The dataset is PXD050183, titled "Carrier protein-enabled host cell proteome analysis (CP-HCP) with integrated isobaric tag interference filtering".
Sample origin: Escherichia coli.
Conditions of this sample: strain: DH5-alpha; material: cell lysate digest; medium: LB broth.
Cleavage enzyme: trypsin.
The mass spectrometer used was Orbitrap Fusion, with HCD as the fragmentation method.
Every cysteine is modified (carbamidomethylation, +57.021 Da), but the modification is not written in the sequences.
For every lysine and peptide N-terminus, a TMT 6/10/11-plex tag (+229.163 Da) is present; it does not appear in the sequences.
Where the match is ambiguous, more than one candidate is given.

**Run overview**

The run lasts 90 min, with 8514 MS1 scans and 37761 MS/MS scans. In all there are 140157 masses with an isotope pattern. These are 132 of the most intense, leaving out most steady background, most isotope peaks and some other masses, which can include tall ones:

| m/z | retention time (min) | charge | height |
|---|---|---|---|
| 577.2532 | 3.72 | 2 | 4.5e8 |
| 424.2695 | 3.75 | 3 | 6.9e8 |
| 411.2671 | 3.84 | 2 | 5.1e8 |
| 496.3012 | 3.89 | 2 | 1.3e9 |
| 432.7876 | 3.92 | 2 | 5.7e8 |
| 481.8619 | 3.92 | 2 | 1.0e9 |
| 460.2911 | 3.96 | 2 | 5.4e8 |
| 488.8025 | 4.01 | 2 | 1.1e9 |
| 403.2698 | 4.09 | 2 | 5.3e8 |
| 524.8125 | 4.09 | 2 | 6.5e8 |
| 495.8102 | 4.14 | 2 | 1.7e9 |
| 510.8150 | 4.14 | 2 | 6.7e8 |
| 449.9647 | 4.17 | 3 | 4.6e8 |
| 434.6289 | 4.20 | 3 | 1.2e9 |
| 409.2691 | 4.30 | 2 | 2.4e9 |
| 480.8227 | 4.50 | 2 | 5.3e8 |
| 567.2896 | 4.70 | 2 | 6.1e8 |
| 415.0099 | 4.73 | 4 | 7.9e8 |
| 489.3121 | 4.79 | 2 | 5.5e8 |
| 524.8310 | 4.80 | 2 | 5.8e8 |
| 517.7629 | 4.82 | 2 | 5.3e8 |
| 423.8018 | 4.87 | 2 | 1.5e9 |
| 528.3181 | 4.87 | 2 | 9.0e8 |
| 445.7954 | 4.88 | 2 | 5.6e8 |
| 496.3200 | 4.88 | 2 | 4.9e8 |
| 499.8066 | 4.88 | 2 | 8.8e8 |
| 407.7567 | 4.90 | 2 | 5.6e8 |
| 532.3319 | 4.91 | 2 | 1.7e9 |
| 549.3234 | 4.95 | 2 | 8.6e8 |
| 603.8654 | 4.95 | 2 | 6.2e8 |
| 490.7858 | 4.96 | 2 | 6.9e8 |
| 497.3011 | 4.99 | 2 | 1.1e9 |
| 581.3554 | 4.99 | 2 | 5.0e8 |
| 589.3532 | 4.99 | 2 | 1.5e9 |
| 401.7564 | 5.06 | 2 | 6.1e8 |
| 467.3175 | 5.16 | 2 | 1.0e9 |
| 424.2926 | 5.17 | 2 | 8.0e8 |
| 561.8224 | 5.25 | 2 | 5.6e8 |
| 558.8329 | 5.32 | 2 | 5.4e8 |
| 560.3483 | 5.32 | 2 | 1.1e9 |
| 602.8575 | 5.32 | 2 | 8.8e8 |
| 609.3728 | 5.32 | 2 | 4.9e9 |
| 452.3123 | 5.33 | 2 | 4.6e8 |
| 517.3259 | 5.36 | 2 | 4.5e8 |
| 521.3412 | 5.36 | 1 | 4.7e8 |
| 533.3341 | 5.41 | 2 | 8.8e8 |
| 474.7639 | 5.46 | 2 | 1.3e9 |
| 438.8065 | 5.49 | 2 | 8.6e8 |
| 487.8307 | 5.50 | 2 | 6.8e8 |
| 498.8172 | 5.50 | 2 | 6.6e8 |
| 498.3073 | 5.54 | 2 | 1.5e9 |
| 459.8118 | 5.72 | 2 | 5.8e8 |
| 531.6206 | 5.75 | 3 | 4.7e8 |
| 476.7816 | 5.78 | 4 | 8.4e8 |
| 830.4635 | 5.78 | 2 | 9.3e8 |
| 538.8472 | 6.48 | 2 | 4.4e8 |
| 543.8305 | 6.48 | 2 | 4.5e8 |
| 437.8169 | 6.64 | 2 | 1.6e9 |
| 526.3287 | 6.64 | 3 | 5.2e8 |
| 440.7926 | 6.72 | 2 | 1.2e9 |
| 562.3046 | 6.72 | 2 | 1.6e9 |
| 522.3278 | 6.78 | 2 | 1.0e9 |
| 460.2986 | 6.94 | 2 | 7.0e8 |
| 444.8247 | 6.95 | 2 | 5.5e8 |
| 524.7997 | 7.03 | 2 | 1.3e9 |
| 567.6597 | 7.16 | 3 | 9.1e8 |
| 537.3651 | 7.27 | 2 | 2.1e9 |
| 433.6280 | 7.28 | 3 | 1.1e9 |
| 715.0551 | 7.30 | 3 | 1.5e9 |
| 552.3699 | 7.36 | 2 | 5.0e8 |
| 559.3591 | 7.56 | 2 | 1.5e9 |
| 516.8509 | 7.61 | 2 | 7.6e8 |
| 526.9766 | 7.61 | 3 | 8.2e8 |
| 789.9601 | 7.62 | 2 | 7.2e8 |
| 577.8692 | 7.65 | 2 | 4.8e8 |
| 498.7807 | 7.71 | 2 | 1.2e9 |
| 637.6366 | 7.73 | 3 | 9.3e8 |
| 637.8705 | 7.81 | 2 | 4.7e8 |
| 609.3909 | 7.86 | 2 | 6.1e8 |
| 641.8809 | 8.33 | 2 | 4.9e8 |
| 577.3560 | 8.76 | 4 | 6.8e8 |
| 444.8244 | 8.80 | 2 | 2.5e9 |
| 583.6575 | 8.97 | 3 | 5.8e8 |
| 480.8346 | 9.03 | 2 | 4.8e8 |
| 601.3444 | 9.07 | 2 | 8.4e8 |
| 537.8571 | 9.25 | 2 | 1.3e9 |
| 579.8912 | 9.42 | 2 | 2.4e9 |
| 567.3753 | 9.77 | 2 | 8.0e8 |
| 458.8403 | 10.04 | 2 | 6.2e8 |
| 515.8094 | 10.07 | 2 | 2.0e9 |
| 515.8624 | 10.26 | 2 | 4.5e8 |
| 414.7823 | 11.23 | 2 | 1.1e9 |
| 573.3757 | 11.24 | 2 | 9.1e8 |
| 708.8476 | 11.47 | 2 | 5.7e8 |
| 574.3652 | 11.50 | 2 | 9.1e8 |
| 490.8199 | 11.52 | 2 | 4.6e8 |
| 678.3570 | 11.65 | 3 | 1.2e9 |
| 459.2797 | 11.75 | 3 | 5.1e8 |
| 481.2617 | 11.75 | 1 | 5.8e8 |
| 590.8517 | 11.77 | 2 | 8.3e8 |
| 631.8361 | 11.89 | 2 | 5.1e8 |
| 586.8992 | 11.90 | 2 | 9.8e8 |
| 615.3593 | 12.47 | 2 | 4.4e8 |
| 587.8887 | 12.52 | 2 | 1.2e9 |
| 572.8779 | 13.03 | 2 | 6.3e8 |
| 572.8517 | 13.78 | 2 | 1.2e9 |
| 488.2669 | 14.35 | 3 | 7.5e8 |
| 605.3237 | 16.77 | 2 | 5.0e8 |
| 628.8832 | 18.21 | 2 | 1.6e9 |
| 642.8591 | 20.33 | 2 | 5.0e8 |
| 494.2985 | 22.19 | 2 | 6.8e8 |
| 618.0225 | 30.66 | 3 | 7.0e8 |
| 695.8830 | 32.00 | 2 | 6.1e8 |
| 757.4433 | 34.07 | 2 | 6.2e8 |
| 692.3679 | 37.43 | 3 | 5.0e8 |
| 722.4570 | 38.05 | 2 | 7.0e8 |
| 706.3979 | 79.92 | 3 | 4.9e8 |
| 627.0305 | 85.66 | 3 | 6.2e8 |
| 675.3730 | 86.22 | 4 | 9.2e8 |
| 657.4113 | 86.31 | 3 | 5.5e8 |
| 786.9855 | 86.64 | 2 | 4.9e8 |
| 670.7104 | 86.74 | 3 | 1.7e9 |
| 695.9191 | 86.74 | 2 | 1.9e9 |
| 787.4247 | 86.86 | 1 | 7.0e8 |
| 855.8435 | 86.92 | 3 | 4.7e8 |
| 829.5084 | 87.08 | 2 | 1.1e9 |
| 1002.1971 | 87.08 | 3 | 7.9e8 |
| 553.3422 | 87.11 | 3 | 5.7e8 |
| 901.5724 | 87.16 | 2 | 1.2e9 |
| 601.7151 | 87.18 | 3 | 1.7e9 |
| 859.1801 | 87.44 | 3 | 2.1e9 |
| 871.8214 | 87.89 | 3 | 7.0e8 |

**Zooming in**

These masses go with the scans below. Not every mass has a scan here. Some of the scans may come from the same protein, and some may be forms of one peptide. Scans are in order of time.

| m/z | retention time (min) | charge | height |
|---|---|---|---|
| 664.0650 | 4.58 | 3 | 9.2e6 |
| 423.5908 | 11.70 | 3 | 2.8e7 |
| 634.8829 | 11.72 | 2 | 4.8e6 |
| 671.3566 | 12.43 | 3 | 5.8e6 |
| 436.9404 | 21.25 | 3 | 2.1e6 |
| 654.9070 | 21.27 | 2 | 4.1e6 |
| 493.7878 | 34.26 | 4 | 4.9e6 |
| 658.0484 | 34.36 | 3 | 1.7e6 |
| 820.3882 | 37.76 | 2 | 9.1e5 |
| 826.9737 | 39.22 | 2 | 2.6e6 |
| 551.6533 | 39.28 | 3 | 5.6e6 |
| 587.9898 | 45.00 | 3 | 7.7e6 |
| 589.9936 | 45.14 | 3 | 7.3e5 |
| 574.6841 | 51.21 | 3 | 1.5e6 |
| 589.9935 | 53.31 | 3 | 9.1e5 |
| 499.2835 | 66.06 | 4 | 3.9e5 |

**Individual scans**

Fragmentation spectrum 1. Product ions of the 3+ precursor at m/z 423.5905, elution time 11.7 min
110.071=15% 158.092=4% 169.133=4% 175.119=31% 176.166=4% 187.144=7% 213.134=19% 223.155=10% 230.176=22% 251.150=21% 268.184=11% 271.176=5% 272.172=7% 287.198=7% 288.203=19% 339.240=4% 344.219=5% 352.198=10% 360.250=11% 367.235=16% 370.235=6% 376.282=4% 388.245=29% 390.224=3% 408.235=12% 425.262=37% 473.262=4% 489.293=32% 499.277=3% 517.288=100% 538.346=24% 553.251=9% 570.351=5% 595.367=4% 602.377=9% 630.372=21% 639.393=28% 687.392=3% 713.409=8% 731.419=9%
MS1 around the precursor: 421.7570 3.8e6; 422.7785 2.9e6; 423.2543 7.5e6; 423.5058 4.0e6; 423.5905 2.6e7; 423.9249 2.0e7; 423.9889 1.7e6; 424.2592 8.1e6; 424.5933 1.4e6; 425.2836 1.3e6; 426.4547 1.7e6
Proposed sequence: GTEITLHLR, probability 0.99
Protein: Chaperone protein HtpG (htpG, P0A6Z5)
Peak annotations:
110.071=15%[Imm-H] 158.092=4%[y1-NH3] 169.133=4%[unassigned] 175.119=31%[y1] 176.166=4%[unassigned] 187.144=7%[unassigned] 213.134=19%[y3++] 223.155=10%[int(LH-CO)] 230.176=22%[unassigned] 251.150=21%[int(LH)] 268.184=11%[unassigned] 271.176=5%[y2-NH3] 272.172=7%[unassigned] 287.198=7%[unassigned] 288.203=19%[y2] 339.240=4%[unassigned] 344.219=5%[unassigned] 352.198=10%[int(TLH)] 360.250=11%[unassigned] 367.235=16%[unassigned] 370.235=6%[unassigned] 376.282=4%[unassigned] 388.245=29%[unassigned] 390.224=3%[unassigned] 408.235=12%[y3-NH3] 425.262=37%[y3] 473.262=4%[unassigned] 489.293=32%[unassigned] 499.277=3%[unassigned] 517.288=100%[unassigned] 538.346=24%[y4] 553.251=9%[unassigned] 570.351=5%[unassigned] 595.367=4%[unassigned] 602.377=9%[unassigned] 630.372=21%[b4] 639.393=28%[y5] 687.392=3%[unassigned] 713.409=8%[b5-H2O] 731.419=9%[b5]

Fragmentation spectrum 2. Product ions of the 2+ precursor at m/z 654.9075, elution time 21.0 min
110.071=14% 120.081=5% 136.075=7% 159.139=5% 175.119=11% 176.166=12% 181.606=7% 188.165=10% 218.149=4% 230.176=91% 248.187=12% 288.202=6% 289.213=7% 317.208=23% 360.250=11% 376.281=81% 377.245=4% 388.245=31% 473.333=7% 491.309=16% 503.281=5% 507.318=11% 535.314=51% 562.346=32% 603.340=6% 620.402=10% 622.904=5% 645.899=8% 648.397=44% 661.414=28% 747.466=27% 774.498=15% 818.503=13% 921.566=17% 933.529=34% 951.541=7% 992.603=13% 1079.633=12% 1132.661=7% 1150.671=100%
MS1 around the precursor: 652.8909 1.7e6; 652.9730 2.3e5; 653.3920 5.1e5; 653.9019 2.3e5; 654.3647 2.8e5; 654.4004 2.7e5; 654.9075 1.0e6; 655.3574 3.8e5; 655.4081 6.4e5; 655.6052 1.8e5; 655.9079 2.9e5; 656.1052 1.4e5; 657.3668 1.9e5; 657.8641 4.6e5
Proposed sequence: SAFIVADK, probability 0.99
Protein: Chaperone protein HtpG (htpG, P0A6Z5)
Peak annotations:
110.071=14%[unassigned] 120.081=5%[Imm-F] 136.075=7%[unassigned] 159.139=5%[unassigned] 175.119=11%[unassigned] 176.166=12%[unassigned] 181.606=7%[unassigned] 188.165=10%[unassigned] 218.149=4%[unassigned] 230.176=91%[unassigned] 248.187=12%[unassigned] 288.202=6%[unassigned] 289.213=7%[a1] 317.208=23%[b1] 360.250=11%[a2] 376.281=81%[y1] 377.245=4%[unassigned] 388.245=31%[b2] 473.333=7%[unassigned] 491.309=16%[y2] 503.281=5%[unassigned] 507.318=11%[a3] 535.314=51%[b3] 562.346=32%[y3] 603.340=6%[unassigned] 620.402=10%[a4] 622.904=5%[unassigned] 645.899=8%[parent-H2O++] 648.397=44%[b4] 661.414=28%[y4] 747.466=27%[b5] 774.498=15%[y5] 818.503=13%[b6] 921.566=17%[y6] 933.529=34%[b7] 951.541=7%[unassigned] 992.603=13%[y7] 1079.633=12%[unassigned] 1132.661=7%[unassigned] 1150.671=100%[unassigned]

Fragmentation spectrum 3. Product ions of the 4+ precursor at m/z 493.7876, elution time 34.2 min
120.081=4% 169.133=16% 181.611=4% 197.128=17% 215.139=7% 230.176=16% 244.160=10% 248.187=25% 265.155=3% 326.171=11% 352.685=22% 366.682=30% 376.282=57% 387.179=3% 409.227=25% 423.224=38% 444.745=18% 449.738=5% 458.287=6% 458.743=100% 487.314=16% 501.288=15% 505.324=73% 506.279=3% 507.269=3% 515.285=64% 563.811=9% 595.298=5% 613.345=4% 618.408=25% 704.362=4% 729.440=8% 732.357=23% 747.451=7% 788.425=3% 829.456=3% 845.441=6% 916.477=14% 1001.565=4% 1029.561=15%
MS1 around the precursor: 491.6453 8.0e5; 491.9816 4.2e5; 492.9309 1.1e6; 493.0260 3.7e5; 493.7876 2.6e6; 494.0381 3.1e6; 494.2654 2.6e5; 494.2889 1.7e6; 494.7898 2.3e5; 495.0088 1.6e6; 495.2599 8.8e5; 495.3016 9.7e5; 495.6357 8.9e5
Proposed sequence: YSDHIALPVEIEK, probability 0.99
Protein: Chaperone protein HtpG (htpG, P0A6Z5)
Peak annotations:
120.081=4%[unassigned] 169.133=16%[int(PV-CO)] 181.611=4%[unassigned] 197.128=17%[int(PV)] 215.139=7%[unassigned] 230.176=16%[unassigned] 244.160=10%[y2-H2O++] 248.187=25%[unassigned] 265.155=3%[unassigned] 326.171=11%[int(PVE)] 352.685=22%[unassigned] 366.682=30%[b4++] 376.282=57%[y1] 387.179=3%[unassigned] 409.227=25%[unassigned] 423.224=38%[b5++] 444.745=18%[unassigned] 449.738=5%[b6-H2O++] 458.287=6%[unassigned] 458.743=100%[b6++] 487.314=16%[y2-H2O] 501.288=15%[unassigned] 505.324=73%[y2] 506.279=3%[b7-H2O++] 507.269=3%[unassigned] 515.285=64%[b7++] 563.811=9%[b8++] 595.298=5%[b3] 613.345=4%[b9++] 618.408=25%[y3] 704.362=4%[a4] 729.440=8%[y4-H2O] 732.357=23%[b4] 747.451=7%[y4] 788.425=3%[unassigned] 829.456=3%[unassigned] 845.441=6%[b5] 916.477=14%[b6] 1001.565=4%[a7] 1029.561=15%[b7]

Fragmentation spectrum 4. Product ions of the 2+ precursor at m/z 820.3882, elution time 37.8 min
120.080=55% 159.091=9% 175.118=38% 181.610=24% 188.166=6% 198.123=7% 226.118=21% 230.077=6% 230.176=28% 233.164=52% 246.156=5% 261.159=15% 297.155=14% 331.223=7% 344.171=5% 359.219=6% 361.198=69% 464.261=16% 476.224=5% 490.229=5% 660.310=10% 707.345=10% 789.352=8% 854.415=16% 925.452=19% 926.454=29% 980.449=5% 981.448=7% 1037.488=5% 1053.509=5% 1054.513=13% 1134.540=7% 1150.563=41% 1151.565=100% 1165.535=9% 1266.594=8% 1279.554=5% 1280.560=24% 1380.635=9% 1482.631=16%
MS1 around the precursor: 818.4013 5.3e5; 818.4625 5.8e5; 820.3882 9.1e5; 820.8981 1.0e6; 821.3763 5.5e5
Proposed sequence: EGEDEFLDDWR, probability 0.99
Protein: Chaperone protein HtpG (htpG, P0A6Z5)
Peak annotations:
120.080=55%[Imm-F] 159.091=9%[Imm-W] 175.118=38%[y1] 181.610=24%[unassigned] 188.166=6%[unassigned] 198.123=7%[unassigned] 226.118=21%[unassigned] 230.077=6%[unassigned] 230.176=28%[unassigned] 233.164=52%[unassigned] 246.156=5%[unassigned] 261.159=15%[unassigned] 297.155=14%[unassigned] 331.223=7%[a1] 344.171=5%[y2-NH3] 359.219=6%[b1] 361.198=69%[y2] 464.261=16%[unassigned] 476.224=5%[y3] 490.229=5%[unassigned] 660.310=10%[b4] 707.345=10%[unassigned] 789.352=8%[b5] 854.415=16%[unassigned] 925.452=19%[unassigned] 926.454=29%[unassigned] 980.449=5%[y7] 981.448=7%[unassigned] 1037.488=5%[unassigned] 1053.509=5%[unassigned] 1054.513=13%[unassigned] 1134.540=7%[unassigned] 1150.563=41%[unassigned] 1151.565=100%[unassigned] 1165.535=9%[unassigned] 1266.594=8%[unassigned] 1279.554=5%[b9] 1280.560=24%[unassigned] 1380.635=9%[unassigned] 1482.631=16%[unassigned]

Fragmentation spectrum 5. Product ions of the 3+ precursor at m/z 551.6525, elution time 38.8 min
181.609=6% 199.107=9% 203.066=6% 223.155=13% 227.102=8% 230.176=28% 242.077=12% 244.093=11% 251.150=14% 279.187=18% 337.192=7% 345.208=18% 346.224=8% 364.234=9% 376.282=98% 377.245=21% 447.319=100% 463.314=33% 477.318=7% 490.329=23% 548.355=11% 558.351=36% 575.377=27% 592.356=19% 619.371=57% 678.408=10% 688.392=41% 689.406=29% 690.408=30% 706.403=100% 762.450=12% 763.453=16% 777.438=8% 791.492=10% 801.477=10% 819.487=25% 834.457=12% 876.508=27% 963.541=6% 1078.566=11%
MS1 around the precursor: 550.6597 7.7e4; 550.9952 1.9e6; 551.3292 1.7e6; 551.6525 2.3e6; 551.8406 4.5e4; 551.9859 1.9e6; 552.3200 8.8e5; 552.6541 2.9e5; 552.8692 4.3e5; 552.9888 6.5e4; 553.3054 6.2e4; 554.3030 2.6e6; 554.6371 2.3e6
Proposed sequence: FLESLGSDQAK, probability 0.99
Protein: Chaperone protein HtpG (htpG, P0A6Z5)
Peak annotations:
181.609=6%[unassigned] 199.107=9%[unassigned] 203.066=6%[unassigned] 223.155=13%[unassigned] 227.102=8%[unassigned] 230.176=28%[unassigned] 242.077=12%[unassigned] 244.093=11%[unassigned] 251.150=14%[unassigned] 279.187=18%[unassigned] 337.192=7%[y4-NH3++] 345.208=18%[unassigned] 346.224=8%[unassigned] 364.234=9%[unassigned] 376.282=98%[y1] 377.245=21%[b1] 447.319=100%[y2] 463.314=33%[unassigned] 477.318=7%[unassigned] 490.329=23%[b2] 548.355=11%[unassigned] 558.351=36%[y3-NH3] 575.377=27%[y3] 592.356=19%[unassigned] 619.371=57%[b3] 678.408=10%[a4] 688.392=41%[b4-H2O] 689.406=29%[unassigned] 690.408=30%[y4] 706.403=100%[b4] 762.450=12%[unassigned] 763.453=16%[unassigned] 777.438=8%[y5] 791.492=10%[a5] 801.477=10%[b5-H2O] 819.487=25%[b5] 834.457=12%[y6] 876.508=27%[b6] 963.541=6%[b7] 1078.566=11%[b8]

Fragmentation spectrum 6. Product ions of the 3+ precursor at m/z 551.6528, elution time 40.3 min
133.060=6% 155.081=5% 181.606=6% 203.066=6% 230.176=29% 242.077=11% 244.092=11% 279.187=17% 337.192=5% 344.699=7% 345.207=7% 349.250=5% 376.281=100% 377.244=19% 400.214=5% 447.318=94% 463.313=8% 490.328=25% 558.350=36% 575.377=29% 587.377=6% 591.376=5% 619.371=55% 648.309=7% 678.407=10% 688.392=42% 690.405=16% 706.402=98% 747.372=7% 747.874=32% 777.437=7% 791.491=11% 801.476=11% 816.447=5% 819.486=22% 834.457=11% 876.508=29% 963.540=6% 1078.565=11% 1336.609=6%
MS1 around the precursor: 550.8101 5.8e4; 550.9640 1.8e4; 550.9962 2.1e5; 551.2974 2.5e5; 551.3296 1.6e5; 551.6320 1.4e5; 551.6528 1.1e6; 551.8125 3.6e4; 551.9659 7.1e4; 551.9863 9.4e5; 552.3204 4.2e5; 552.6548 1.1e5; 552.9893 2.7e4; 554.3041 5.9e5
The same precursor as scan 5, but 2 min later. The peaks in common include that scan's b7, b8, y1, y2, y3, y4, y5 and y6.
Proposed sequence: FLESLGSDQAK, probability 0.99
Protein: Chaperone protein HtpG (htpG, P0A6Z5)
Peak annotations:
133.060=6%[unassigned] 155.081=5%[unassigned] 181.606=6%[unassigned] 203.066=6%[unassigned] 230.176=29%[unassigned] 242.077=11%[unassigned] 244.092=11%[unassigned] 279.187=17%[unassigned] 337.192=5%[y4-NH3++] 344.699=7%[unassigned] 345.207=7%[unassigned] 349.250=5%[a1] 376.281=100%[y1] 377.244=19%[b1] 400.214=5%[unassigned] 447.318=94%[y2] 463.313=8%[unassigned] 490.328=25%[b2] 558.350=36%[y3-NH3] 575.377=29%[y3] 587.377=6%[unassigned] 591.376=5%[a3] 619.371=55%[b3] 648.309=7%[unassigned] 678.407=10%[a4] 688.392=42%[b4-H2O] 690.405=16%[y4] 706.402=98%[b4] 747.372=7%[unassigned] 747.874=32%[unassigned] 777.437=7%[y5] 791.491=11%[a5] 801.476=11%[b5-H2O] 816.447=5%[y6-H2O] 819.486=22%[b5] 834.457=11%[y6] 876.508=29%[b6] 963.540=6%[b7] 1078.565=11%[b8] 1336.609=6%[unassigned]

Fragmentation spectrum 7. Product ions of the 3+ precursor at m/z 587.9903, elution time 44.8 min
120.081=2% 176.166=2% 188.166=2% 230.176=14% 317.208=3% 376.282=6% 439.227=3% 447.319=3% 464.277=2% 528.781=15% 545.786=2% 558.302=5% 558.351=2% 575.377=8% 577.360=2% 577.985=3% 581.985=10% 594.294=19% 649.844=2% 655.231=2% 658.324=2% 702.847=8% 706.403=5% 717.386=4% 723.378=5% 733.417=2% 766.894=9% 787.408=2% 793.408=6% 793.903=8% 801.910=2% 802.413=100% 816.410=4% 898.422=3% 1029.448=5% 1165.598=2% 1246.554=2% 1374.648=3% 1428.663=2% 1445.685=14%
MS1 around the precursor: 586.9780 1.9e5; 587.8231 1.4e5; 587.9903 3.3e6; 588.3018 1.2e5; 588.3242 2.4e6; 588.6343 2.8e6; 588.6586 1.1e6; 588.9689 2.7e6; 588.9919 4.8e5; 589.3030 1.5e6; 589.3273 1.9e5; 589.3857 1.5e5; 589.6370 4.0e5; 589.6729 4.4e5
Compared with scan 6, the neutral mass is about 109.01 Da heavier. The peaks in common include scan 6's y1, y2 and y3.
Proposed sequence: SFLESLGSDQAK with a sodium ion in place of a proton (+21.982 Da); the site is not settled, probability 0.90
Protein: Chaperone protein HtpG (htpG, P0A6Z5)
Peak annotations:
120.081=2%[Imm-F] 176.166=2%[unassigned] 188.166=2%[unassigned] 230.176=14%[unassigned] 317.208=3%[b1] 376.282=6%[y1] 439.227=3%[unassigned] 447.319=3%[y2] 464.277=2%[b2] 528.781=15%[y8++] 545.786=2%[unassigned] 558.302=5%[unassigned] 558.351=2%[y3-NH3] 575.377=8%[y3] 577.360=2%[b3] 577.985=3%[unassigned] 581.985=10%[parent-H2O+++] 594.294=19%[unassigned] 649.844=2%[y10++] 655.231=2%[unassigned] 658.324=2%[unassigned] 702.847=8%[unassigned] 706.403=5%[b4] 717.386=4%[unassigned] 723.378=5%[y11++] 733.417=2%[unassigned] 766.894=9%[unassigned] 787.408=2%[unassigned] 793.408=6%[unassigned] 793.903=8%[unassigned] 801.910=2%[unassigned] 802.413=100%[unassigned] 816.410=4%[unassigned] 898.422=3%[unassigned] 1029.448=5%[unassigned] 1165.598=2%[unassigned] 1246.554=2%[unassigned] 1374.648=3%[unassigned] 1428.663=2%[unassigned] 1445.685=14%[unassigned]

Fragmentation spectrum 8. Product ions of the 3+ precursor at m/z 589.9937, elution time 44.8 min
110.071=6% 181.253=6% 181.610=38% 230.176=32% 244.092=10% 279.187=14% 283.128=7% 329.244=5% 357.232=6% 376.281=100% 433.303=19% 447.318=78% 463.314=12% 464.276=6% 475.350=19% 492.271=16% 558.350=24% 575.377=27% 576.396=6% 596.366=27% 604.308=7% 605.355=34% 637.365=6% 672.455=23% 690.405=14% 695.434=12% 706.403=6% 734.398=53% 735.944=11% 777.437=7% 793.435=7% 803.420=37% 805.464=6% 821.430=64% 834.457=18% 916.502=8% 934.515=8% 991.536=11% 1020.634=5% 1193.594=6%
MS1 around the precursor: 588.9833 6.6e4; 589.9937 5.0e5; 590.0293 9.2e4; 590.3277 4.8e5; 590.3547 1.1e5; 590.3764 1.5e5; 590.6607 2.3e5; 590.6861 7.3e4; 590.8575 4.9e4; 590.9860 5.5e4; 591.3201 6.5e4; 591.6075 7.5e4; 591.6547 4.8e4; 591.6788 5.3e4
Against scan 7, the neutral mass is about 6.01 Da heavier. Recurring here: that scan's y1, y2 and y3.
Proposed sequence: S(+27.99)FLESLGSDQAK, probability 0.85; alternatively another sequence or form, probability 0.15
Protein: Chaperone protein HtpG (htpG, P0A6Z5)
Peak annotations:
110.071=6%[unassigned] 181.253=6%[unassigned] 181.610=38%[unassigned] 230.176=32%[unassigned] 244.092=10%[int(DQ)] 279.187=14%[unassigned] 283.128=7%[unassigned] 329.244=5%[unassigned] 357.232=6%[unassigned] 376.281=100%[y1] 433.303=19%[unassigned] 447.318=78%[y2] 463.314=12%[unassigned] 464.276=6%[a2] 475.350=19%[unassigned] 492.271=16%[b2] 558.350=24%[y3-NH3] 575.377=27%[y3] 576.396=6%[unassigned] 596.366=27%[unassigned] 604.308=7%[unassigned] 605.355=34%[b3] 637.365=6%[unassigned] 672.455=23%[unassigned] 690.405=14%[y4] 695.434=12%[unassigned] 706.403=6%[a4] 734.398=53%[b4] 735.944=11%[unassigned] 777.437=7%[y5] 793.435=7%[a5] 803.420=37%[b5-H2O] 805.464=6%[unassigned] 821.430=64%[b5] 834.457=18%[y6] 916.502=8%[b6-H2O] 934.515=8%[b6] 991.536=11%[b7] 1020.634=5%[unassigned] 1193.594=6%[b9]

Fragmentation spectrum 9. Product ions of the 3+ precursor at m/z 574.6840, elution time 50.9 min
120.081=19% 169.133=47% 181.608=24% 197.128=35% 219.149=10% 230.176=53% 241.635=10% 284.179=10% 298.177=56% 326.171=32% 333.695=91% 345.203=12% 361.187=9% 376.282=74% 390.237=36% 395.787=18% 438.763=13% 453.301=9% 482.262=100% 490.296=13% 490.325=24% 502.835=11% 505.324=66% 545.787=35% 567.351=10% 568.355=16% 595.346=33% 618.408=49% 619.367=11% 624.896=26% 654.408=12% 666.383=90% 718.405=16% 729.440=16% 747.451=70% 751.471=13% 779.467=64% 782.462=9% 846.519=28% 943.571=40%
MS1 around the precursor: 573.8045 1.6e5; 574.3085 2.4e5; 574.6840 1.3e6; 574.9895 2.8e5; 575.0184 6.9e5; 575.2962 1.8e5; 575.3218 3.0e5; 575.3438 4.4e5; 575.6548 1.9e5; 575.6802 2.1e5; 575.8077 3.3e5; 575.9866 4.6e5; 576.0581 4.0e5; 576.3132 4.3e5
Relative to scan 3, the neutral mass is about 250.09 Da lighter. Shared peaks include that scan's y1, y2, y3 and y4. Shifted by that mass, divided by the ion's charge: that scan's b3 to 345.203 (b1 here), b4 to 482.262 (b2 here), b4++ to 241.635 (b2++ here), b5 to 595.346 (b3 here), b5++ to 298.177 (b3++ here).
Proposed sequence: DHIALPVEIEK, probability 0.99
Protein: Chaperone protein HtpG (htpG, P0A6Z5)
Peak annotations:
120.081=19%[unassigned] 169.133=47%[int(PV-CO)] 181.608=24%[unassigned] 197.128=35%[int(PV)] 219.149=10%[unassigned] 230.176=53%[unassigned] 241.635=10%[b2++] 284.179=10%[unassigned] 298.177=56%[b3++] 326.171=32%[unassigned] 333.695=91%[b4++] 345.203=12%[b1] 361.187=9%[unassigned] 376.282=74%[y1] 390.237=36%[b5++] 395.787=18%[unassigned] 438.763=13%[b6++] 453.301=9%[unassigned] 482.262=100%[b2] 490.296=13%[unassigned] 490.325=24%[unassigned] 502.835=11%[unassigned] 505.324=66%[y2] 545.787=35%[unassigned] 567.351=10%[a3] 568.355=16%[unassigned] 595.346=33%[b3] 618.408=49%[y3] 619.367=11%[unassigned] 624.896=26%[unassigned] 654.408=12%[unassigned] 666.383=90%[b4] 718.405=16%[unassigned] 729.440=16%[y4-H2O] 747.451=70%[y4] 751.471=13%[a5] 779.467=64%[b5] 782.462=9%[unassigned] 846.519=28%[y5] 943.571=40%[y6]

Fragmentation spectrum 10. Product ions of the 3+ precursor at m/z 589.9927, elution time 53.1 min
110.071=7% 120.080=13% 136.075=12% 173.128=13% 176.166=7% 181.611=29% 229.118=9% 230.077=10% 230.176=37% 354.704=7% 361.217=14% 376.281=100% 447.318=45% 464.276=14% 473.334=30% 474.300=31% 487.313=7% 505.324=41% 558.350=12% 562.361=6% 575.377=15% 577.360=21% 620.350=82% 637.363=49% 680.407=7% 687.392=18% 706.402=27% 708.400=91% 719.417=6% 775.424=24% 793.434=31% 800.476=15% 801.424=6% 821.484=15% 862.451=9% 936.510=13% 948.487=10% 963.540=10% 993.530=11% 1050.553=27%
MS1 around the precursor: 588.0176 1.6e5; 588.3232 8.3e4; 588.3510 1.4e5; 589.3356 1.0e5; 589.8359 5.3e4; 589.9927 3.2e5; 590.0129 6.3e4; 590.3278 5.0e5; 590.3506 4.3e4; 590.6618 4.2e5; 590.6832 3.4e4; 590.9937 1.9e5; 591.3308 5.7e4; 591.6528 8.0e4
The same precursor as scan 8, but 8 min later. A modification may sit on another residue here, which would move the fragments between the two sites. The peaks in common include that scan's y1, y2 and y3.
Proposed sequence: SFLESLGS(+27.99)DQAK, probability 0.85; alternatively another sequence or form, probability 0.15
Protein: Chaperone protein HtpG (htpG, P0A6Z5)
Peak annotations:
110.071=7%[unassigned] 120.080=13%[Imm-F] 136.075=12%[unassigned] 173.128=13%[unassigned] 176.166=7%[unassigned] 181.611=29%[unassigned] 229.118=9%[unassigned] 230.077=10%[unassigned] 230.176=37%[unassigned] 354.704=7%[unassigned] 361.217=14%[unassigned] 376.281=100%[y1] 447.318=45%[y2] 464.276=14%[b2] 473.334=30%[unassigned] 474.300=31%[unassigned] 487.313=7%[unassigned] 505.324=41%[unassigned] 558.350=12%[y3-NH3] 562.361=6%[unassigned] 575.377=15%[y3] 577.360=21%[b3] 620.350=82%[unassigned] 637.363=49%[unassigned] 680.407=7%[unassigned] 687.392=18%[unassigned] 706.402=27%[b4] 708.400=91%[unassigned] 719.417=6%[unassigned] 775.424=24%[b5-H2O] 793.434=31%[b5] 800.476=15%[unassigned] 801.424=6%[unassigned] 821.484=15%[unassigned] 862.451=9%[y6] 936.510=13%[unassigned] 948.487=10%[unassigned] 963.540=10%[b7] 993.530=11%[unassigned] 1050.553=27%[unassigned]

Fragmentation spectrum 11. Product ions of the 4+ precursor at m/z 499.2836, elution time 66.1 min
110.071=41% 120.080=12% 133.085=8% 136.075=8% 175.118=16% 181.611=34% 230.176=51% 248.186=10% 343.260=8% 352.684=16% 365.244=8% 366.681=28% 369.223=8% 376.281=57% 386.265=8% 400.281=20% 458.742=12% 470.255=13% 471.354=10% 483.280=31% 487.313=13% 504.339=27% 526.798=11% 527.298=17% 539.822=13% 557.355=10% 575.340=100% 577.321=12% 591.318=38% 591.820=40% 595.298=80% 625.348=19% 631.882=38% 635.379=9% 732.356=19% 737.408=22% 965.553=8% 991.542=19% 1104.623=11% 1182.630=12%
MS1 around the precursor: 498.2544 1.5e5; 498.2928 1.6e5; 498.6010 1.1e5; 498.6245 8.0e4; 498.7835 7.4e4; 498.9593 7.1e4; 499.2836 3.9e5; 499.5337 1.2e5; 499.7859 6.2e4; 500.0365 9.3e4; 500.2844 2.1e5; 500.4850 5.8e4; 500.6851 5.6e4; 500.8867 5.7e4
Compared with scan 3, the neutral mass is about 21.98 Da heavier. Recurring here: that scan's b3, b4, b4++, b6++ and y1. Shifted by that mass: that scan's y2 to 527.298.
Proposed sequence: YSDHIALPVEIEK with a sodium ion in place of a proton (+21.982 Da); the site is not settled, probability 0.90
Protein: Chaperone protein HtpG (htpG, P0A6Z5)
Peak annotations:
110.071=41%[Imm-H] 120.080=12%[unassigned] 133.085=8%[unassigned] 136.075=8%[Imm-Y] 175.118=16%[unassigned] 181.611=34%[unassigned] 230.176=51%[unassigned] 248.186=10%[unassigned] 343.260=8%[unassigned] 352.684=16%[unassigned] 365.244=8%[a1] 366.681=28%[b4++] 369.223=8%[unassigned] 376.281=57%[y1] 386.265=8%[unassigned] 400.281=20%[unassigned] 458.742=12%[b6++] 470.255=13%[unassigned] 471.354=10%[unassigned] 483.280=31%[y6++] 487.313=13%[unassigned] 504.339=27%[unassigned] 526.798=11%[unassigned] 527.298=17%[y2] 539.822=13%[y7++] 557.355=10%[unassigned] 575.340=100%[y8++] 577.321=12%[unassigned] 591.318=38%[unassigned] 591.820=40%[unassigned] 595.298=80%[b3] 625.348=19%[unassigned] 631.882=38%[y9++] 635.379=9%[unassigned] 732.356=19%[b4] 737.408=22%[unassigned] 965.553=8%[y6] 991.542=19%[unassigned] 1104.623=11%[unassigned] 1182.630=12%[unassigned]

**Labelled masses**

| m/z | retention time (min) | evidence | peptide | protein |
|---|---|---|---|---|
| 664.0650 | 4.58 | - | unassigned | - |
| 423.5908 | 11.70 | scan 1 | GTEITLHLR | htpG |
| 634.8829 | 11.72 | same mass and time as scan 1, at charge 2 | GTEITLHLR | htpG |
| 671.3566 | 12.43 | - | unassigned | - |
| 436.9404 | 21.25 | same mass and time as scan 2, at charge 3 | SAFIVADK | htpG |
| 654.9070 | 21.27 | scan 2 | SAFIVADK | htpG |
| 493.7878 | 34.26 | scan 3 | YSDHIALPVEIEK | htpG |
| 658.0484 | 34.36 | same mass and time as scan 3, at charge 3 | YSDHIALPVEIEK | htpG |
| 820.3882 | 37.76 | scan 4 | EGEDEFLDDWR | htpG |
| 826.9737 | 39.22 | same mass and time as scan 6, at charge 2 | FLESLGSDQAK | htpG |
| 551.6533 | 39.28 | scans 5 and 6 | FLESLGSDQAK | htpG |
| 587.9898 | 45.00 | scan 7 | SFLESLGSDQAK and a sodium ion in place of a proton (+21.982 Da), position not fixed by the fragments | htpG |
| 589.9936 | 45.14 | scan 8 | S(+27.99)FLESLGSDQAK | htpG |
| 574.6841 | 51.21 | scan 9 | DHIALPVEIEK | htpG |
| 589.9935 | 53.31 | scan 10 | SFLESLGS(+27.99)DQAK | htpG |
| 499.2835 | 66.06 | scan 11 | YSDHIALPVEIEK with a sodium ion in place of a proton (+21.982 Da); the site is not settled | htpG |

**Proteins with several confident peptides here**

- Scans 1, 2, 3, 4, 5, 6, 7, 8, 9, 10 and 11: 7 peptides of Chaperone protein HtpG (htpG, P0A6Z5). These scans cover residues 104-115, 129-136, 173-192 and 200-212 of its 624 residues.